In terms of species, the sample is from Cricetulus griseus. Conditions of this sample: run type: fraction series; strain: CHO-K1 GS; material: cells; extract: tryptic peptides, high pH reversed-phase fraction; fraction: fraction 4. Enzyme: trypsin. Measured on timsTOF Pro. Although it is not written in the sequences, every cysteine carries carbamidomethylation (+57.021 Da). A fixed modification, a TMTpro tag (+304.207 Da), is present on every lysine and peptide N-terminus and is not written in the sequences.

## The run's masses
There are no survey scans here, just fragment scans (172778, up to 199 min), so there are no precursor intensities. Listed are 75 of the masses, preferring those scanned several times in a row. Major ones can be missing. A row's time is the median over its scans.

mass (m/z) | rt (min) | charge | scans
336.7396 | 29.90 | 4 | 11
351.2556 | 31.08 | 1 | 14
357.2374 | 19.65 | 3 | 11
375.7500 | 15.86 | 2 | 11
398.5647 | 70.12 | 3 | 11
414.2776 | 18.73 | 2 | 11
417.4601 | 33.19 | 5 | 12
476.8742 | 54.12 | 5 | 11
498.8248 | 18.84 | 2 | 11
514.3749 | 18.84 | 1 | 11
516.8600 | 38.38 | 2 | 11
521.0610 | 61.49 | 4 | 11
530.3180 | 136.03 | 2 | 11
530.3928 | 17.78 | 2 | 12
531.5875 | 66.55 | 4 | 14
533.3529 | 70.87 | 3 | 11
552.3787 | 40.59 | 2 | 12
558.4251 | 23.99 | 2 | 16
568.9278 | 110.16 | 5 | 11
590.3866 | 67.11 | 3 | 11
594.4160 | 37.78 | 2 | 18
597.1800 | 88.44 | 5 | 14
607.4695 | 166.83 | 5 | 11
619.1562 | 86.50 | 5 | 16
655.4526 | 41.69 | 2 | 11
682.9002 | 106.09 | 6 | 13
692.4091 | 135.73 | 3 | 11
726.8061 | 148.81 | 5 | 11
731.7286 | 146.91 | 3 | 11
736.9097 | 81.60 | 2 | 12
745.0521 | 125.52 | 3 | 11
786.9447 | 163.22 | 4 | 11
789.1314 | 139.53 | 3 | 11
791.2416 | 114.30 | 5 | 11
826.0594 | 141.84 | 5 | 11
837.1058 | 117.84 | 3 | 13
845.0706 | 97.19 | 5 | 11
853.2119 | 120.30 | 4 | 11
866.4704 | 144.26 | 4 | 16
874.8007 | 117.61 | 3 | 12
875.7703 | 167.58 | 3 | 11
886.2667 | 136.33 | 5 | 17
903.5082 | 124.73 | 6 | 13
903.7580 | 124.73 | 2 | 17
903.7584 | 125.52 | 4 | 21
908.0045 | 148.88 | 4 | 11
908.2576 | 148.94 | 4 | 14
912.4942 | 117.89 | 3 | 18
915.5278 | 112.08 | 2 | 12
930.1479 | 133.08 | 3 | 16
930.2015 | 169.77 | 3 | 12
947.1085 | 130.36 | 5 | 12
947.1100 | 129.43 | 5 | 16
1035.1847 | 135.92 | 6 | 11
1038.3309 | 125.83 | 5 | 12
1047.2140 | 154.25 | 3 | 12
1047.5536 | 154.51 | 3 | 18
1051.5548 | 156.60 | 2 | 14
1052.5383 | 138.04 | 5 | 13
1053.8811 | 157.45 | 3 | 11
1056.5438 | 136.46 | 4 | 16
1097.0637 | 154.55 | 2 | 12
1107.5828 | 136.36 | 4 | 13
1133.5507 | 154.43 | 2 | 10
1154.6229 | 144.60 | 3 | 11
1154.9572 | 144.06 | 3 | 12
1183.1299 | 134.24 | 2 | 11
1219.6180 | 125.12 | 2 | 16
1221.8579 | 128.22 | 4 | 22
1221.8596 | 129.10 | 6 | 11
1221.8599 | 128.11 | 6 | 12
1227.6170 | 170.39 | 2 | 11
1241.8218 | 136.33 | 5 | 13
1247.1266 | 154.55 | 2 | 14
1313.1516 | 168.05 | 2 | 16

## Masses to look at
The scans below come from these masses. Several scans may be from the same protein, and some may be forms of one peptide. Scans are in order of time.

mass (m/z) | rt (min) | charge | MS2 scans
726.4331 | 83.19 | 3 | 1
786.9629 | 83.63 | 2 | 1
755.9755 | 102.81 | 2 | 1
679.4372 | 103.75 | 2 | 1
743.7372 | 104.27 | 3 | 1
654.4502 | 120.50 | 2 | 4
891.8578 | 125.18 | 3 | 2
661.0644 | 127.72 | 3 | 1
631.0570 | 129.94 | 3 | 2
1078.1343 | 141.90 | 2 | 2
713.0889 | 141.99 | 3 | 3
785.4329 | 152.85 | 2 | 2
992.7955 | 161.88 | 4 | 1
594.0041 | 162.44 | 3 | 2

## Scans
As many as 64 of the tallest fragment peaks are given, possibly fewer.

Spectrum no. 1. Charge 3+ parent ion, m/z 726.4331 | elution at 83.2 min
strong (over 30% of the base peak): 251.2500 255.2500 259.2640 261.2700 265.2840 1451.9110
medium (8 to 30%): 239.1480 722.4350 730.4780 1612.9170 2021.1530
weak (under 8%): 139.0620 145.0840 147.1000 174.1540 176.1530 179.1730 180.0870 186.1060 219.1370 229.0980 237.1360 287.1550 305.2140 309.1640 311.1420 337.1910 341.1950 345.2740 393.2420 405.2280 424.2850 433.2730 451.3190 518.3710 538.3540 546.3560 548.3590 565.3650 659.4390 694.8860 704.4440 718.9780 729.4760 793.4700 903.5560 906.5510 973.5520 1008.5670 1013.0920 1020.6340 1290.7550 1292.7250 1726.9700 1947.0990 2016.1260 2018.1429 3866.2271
Top candidate: FLPGSSQSEGKK, probability 45%
Fragment annotation:
- tag ion, 305.2140
- a1, 424.2850
- y1, 451.3190
- b2, 565.3650
- y10, 1612.9170
- b11, 1726.9700

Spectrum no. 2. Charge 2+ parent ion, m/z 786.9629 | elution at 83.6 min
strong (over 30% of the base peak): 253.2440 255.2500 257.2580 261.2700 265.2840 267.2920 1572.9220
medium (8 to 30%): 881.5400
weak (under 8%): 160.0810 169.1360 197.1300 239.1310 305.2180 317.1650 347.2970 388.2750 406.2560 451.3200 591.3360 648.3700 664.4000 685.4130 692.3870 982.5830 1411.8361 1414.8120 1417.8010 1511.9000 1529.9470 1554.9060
Top candidate: TGQTPVFSK, probability 80%
Fragment annotation:
- b1, 406.2560
- y1, 451.3200
- b3, 591.3360
- y3, 685.4130
- b4, 692.3870
- y5, 881.5400
- y6, 982.5830
- precursor, 1572.9220

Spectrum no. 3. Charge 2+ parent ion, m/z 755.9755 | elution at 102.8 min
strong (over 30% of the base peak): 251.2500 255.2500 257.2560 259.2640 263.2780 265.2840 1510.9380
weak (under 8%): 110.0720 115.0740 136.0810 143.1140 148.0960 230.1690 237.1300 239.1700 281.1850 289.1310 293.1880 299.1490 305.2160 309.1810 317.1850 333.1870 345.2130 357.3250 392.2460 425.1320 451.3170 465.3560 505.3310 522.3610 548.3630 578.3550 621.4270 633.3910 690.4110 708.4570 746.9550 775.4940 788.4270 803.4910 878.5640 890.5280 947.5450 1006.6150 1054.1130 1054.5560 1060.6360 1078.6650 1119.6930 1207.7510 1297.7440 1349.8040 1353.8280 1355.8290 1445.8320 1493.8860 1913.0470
Top candidate: SLQGISGLK, probability 90%
Fragment annotation:
- tag ion, 305.2160
- b1, 392.2460
- y1, 451.3170
- b2, 505.3310
- y3, 621.4270
- b3, 633.3910
- b4, 690.4110
- y4, 708.4570
- a5, 775.4940
- b5, 803.4910
- y6, 878.5640
- b6, 890.5280
- b7, 947.5450
- y7, 1006.6150
- b8, 1060.6360
- y8, 1119.6930
- precursor, 1510.9380

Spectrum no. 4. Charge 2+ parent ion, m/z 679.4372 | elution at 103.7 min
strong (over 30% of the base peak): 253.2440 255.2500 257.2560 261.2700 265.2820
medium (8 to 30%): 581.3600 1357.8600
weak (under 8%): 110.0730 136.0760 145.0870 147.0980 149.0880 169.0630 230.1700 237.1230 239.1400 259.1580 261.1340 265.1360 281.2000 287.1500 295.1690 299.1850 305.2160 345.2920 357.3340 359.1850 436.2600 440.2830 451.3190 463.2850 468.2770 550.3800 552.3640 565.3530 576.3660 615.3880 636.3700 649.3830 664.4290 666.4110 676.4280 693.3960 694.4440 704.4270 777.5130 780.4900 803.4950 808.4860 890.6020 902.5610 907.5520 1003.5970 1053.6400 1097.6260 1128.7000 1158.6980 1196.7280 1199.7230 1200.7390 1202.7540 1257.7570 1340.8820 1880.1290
Top candidate: YIIGVGK, probability 70%; alternatively YIIGGVK, probability 20%
These differ by one swap of neighbours.
Fragment annotation (best match):
- imm Y, 136.0760
- tag ion, 305.2160
- a1, 440.2830
- y1, 451.3190
- b1, 468.2770
- b2, 581.3600
- y4, 664.4290
- b3-H2O, 676.4280
- b3, 694.4440
- y5, 777.5130
- y6, 890.6020
- b6, 907.5520
- precursor, 1357.8600

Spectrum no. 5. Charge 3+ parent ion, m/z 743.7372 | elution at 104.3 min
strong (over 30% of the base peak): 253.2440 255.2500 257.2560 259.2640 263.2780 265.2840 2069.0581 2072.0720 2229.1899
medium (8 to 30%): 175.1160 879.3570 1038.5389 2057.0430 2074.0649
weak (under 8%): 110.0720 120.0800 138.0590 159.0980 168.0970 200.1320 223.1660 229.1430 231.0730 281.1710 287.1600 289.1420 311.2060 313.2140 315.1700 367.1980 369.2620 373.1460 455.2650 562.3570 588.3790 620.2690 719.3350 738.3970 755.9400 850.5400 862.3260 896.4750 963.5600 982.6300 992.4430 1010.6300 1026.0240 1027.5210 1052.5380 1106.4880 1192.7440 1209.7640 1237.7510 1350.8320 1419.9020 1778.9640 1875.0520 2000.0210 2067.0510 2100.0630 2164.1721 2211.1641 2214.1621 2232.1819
Top candidate: KLCLNICVGESGDR, probability 90%
Fragment annotation:
- y1, 175.1160
- b1++, 369.2620
- b4++, 562.3570
- y6, 620.2690
- y7, 719.3350
- b7++, 755.9400
- y8-NH3, 862.3260
- y8, 879.3570
- a3, 982.6300
- y9, 992.4430
- b3, 1010.6300
- y10, 1106.4880
- a5, 1209.7640
- b5, 1237.7510
- b6, 1350.8320
- b10-NH3, 1778.9640
- precursor, 2229.1899

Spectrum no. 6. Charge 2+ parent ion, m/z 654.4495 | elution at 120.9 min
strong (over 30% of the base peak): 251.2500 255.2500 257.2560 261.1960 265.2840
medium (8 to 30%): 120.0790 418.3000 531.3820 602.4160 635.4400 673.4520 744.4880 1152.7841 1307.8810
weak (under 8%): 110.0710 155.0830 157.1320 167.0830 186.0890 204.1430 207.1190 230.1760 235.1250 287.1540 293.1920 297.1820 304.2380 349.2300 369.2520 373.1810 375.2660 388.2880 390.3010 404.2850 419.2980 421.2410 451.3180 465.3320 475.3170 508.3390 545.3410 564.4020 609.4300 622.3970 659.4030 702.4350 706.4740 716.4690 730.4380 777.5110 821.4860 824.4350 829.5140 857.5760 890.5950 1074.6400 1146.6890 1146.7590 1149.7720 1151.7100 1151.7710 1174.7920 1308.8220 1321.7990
Top candidate: LLAAALK, probability 90%
Fragment annotation:
- a1, 390.3010
- b1, 418.3000
- y1, 451.3180
- b2, 531.3820
- y2, 564.4020
- b3, 602.4160
- y3, 635.4400
- b4, 673.4520
- y4, 706.4740
- b5, 744.4880
- y5, 777.5110
- b6, 857.5760
- y6, 890.5950
- precursor, 1307.8810

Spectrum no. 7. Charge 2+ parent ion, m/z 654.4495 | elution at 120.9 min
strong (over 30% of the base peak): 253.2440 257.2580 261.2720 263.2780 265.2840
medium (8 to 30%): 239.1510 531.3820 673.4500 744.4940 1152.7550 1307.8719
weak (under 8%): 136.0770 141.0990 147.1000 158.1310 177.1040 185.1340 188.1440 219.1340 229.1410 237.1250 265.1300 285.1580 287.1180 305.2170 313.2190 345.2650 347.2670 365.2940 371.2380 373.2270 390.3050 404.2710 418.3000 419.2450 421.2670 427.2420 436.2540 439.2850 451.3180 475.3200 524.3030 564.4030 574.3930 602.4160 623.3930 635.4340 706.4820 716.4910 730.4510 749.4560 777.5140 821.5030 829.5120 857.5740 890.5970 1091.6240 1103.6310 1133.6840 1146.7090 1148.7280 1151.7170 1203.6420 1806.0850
Same precursor as scan 6 and at about the same time. Recurring here: scan 6's b5, b6, y1, y2, y3, y4, y5 and y6.
Top candidate: LLAAALK, probability 85%
Fragment annotation:
- a1, 390.3050
- b1, 418.3000
- y1, 451.3180
- b2, 531.3820
- y2, 564.4030
- b3, 602.4160
- y3, 635.4340
- b4, 673.4500
- y4, 706.4820
- b5, 744.4940
- y5, 777.5140
- b6, 857.5740
- y6, 890.5970

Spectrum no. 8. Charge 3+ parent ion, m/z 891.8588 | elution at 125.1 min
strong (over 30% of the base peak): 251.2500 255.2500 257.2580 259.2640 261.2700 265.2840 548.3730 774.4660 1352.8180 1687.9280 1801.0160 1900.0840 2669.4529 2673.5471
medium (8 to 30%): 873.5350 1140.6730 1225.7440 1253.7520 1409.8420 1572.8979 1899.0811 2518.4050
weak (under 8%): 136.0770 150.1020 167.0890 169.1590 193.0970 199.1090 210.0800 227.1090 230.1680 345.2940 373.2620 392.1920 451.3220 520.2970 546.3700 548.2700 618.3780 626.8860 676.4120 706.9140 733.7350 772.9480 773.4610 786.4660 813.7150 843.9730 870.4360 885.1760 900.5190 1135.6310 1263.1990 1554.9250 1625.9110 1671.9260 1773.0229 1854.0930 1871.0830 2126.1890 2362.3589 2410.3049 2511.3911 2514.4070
Top candidate: KGMNTLVGYDLVPEPK, probability 99%
Fragment annotation:
- imm Y, 136.0770
- y1, 451.3220
- y2, 548.3730
- b6-H2O++, 618.3780
- y4, 774.4660
- y5, 873.5350
- b5, 1140.6730
- b6, 1253.7520
- b7, 1352.8180
- b8, 1409.8420
- b9, 1572.8979
- b10, 1687.9280
- a11, 1773.0229
- b11, 1801.0160
- b12, 1900.0840
- b14, 2126.1890
- precursor, 2673.5471

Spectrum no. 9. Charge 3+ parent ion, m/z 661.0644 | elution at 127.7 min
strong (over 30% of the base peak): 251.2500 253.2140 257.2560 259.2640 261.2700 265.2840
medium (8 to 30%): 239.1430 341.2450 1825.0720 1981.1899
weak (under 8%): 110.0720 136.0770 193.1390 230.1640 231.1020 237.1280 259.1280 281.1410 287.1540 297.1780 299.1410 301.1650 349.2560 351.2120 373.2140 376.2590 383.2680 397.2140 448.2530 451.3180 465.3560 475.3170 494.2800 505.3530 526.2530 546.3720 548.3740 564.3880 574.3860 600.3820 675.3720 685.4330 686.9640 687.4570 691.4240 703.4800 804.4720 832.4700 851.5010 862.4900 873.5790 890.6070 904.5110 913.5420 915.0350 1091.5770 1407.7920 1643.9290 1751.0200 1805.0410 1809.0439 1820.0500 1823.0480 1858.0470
Top candidate: AVVEEMQGLLKR, probability 45%
Fragment annotation:
- b2, 475.3170
- b3, 574.3860
- y3-NH3, 703.4800
- a5, 804.4720
- b5, 832.4700
- y5-NH3, 873.5790
- y5, 890.6070
- b7, 1091.5770
- y9, 1407.7920

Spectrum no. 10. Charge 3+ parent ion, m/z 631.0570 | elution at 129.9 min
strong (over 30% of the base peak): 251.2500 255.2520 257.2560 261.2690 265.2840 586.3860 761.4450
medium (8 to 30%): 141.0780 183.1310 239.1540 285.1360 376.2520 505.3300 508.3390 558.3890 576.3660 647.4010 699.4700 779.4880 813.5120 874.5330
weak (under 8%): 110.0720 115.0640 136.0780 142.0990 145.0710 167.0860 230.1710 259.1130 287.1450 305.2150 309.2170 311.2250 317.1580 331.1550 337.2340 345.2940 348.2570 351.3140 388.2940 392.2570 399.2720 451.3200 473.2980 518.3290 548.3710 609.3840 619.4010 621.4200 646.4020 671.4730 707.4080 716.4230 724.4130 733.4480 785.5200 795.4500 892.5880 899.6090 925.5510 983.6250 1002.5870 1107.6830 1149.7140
Top candidate: APIINIGIADTGK, probability 99%
Fragment annotation:
- tag ion, 305.2150
- a1, 348.2570
- b1, 376.2520
- y1, 451.3200
- b2, 473.2980
- y2, 508.3390
- a3, 558.3890
- b3, 586.3860
- y3, 609.3840
- a4, 671.4730
- b4, 699.4700
- y4, 724.4130
- a5, 785.5200
- y5, 795.4500
- b5, 813.5120
- b7, 983.6250
Another precursor seems to contribute: SLAANLQLSALGK [z=3] - b2 505.3300, b3 576.3660, y3 621.4200, b4 647.4010, b5 761.4450, y5 779.4880, b6 874.5330, b7 1002.5870

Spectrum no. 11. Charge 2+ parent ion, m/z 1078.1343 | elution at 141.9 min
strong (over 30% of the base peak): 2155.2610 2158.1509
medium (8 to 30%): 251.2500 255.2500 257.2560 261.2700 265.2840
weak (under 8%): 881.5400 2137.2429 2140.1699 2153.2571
Top candidate: VLEQLTGQTPVFSK, probability 60%
Fragment annotation:
- y5, 881.5400
- precursor, 2155.2610

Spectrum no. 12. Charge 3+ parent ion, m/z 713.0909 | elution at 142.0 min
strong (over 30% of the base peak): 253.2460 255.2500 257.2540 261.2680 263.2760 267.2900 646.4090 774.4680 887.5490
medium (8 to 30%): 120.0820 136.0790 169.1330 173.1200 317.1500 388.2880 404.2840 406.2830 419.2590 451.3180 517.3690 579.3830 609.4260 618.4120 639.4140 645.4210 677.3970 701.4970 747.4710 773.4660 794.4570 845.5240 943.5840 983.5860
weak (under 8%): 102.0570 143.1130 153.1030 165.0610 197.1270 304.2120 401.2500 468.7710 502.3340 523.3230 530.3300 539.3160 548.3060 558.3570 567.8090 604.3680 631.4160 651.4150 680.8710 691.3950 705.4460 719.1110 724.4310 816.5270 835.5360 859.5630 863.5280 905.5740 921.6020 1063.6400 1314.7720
Top candidate: VLEQLTGQTPVFS(-18.01)K, probability 80%; alternatively VLEQLTGQT(-18.01)PVFSK, probability 5%
These differ only in where the modification sits.
Fragment annotation (best match):
- imm F, 120.0820
- b1, 404.2840
- y1, 451.3180
- y2-H2O, 502.3340
- b2, 517.3690
- a3, 618.4120
- b3, 646.4090
- b4, 774.4680
- y5-H2O, 845.5240
- y5, 863.5280
- b5, 887.5490

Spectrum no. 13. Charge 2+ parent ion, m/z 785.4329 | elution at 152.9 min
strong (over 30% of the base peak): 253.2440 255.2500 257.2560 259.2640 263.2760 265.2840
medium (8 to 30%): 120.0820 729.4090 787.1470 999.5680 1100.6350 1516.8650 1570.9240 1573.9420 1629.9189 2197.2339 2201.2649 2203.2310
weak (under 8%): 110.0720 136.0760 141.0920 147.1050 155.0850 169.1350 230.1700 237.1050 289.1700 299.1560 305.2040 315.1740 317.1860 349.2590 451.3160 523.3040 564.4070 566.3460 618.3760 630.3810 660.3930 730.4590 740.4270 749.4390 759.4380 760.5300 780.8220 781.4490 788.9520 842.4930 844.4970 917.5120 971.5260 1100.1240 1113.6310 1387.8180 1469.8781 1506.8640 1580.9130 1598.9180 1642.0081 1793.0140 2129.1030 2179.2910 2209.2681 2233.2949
Top candidate: no reliable match

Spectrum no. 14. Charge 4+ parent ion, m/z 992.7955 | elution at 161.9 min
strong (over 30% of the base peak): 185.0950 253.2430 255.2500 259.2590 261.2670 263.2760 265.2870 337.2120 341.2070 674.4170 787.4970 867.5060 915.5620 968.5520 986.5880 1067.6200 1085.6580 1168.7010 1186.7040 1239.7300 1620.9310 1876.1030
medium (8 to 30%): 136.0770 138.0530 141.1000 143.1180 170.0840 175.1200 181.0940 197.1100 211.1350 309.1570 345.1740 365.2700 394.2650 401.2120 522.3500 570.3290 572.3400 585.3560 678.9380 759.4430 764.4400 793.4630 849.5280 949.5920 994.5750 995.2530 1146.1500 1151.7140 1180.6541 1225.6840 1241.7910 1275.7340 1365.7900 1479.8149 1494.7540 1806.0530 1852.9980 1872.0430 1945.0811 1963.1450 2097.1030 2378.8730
Top candidate: AQAVLQAVTAVQTANTPLSGTTVSESAVTPAQSPVLR, probability 90%
Fragment annotation:
- y1, 175.1200
- y6-H2O++, 341.2070
- b4, 674.4170
- b5, 787.4970
- y8, 867.5060
- b6, 915.5620
- y9, 968.5520
- b7, 986.5880
- y10, 1067.6200
- b8, 1085.6580
- b9-H2O, 1168.7010
- b9, 1186.7040
- y12, 1225.6840
- b10-H2O, 1239.7300
- b16, 1872.0430
- y21, 2097.1030

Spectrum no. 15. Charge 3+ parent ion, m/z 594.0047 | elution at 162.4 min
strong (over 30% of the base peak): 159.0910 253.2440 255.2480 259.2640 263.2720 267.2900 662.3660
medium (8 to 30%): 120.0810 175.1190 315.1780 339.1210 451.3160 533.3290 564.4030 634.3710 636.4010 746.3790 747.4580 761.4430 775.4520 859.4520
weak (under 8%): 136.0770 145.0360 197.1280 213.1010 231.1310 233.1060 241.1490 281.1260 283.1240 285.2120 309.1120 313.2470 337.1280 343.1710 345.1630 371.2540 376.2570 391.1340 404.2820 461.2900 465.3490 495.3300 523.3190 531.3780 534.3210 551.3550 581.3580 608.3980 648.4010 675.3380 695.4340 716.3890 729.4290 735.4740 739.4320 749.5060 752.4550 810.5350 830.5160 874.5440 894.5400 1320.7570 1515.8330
Top candidate: AFIVWLANGDTLR, probability 99%
Fragment annotation:
- imm F, 120.0810
- imm W, 159.0910
- y1, 175.1190
- b1, 376.2570
- a2, 495.3300
- b2, 523.3190
- a3, 608.3980
- b3, 636.4010
- y6, 675.3380
- b4, 735.4740
- y7, 746.3790
- y8, 859.4520

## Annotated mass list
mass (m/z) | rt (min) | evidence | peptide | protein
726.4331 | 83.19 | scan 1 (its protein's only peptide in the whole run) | FLPGSSQSEGKK (only a guess) | Luzp1, if the peptide is right (rests on one peptide)
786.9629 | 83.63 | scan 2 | TGQTPVFSK (uncertain) | Rpl11, if the peptide is right
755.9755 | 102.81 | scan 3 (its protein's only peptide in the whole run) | SLQGISGLK | SPTLC1 (rests on one peptide)
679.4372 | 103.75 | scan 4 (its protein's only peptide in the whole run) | YIIGVGK (uncertain) | Integrin alpha-L (A0A061IDX3), if the peptide is right (rests on one peptide)
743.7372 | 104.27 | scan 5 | KLCLNICVGESGDR | Rpl11
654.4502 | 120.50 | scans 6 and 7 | LLAAALK | Tbl2
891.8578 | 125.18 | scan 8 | KGMNTLVGYDLVPEPK | Cytochrome c oxidase subunit 5A, mitochondrial (A0A3L7HNP1)
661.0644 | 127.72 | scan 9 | AVVEEMQGLLKR (only a guess) | Tbl2, if the peptide is right
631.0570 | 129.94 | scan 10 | APIINIGIADTGK | Tbl2
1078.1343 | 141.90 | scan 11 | VLEQLTGQTPVFSK (uncertain) | Rpl11, if the peptide is right
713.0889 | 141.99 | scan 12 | VLEQLTGQTPVFS(-18.01)K (site uncertain) | Rpl11
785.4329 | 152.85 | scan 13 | unknown | -
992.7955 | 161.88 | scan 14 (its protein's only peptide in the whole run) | AQAVLQAVTAVQTANTPLSGTTVSESAVTPAQSPVLR | Ptbp2 (rests on one peptide)
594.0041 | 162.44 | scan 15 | AFIVWLANGDTLR | Tbl2

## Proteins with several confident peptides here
- Scans 5 and 12: 2 peptides of Elongin-A (Rpl11, A0A8C2MP66). These scans cover residues 19-32 and 39-52 of its 882 residues. Scans 2 and 11 may belong here too.
- Scans 6, 7, 10 and 15: 3 peptides of Transducin beta-like protein 2 (Tbl2, A0A3L7HMJ0). These scans cover residues 78-84, 147-159 and 186-198 of its 443 residues. Scan 9 may belong here too.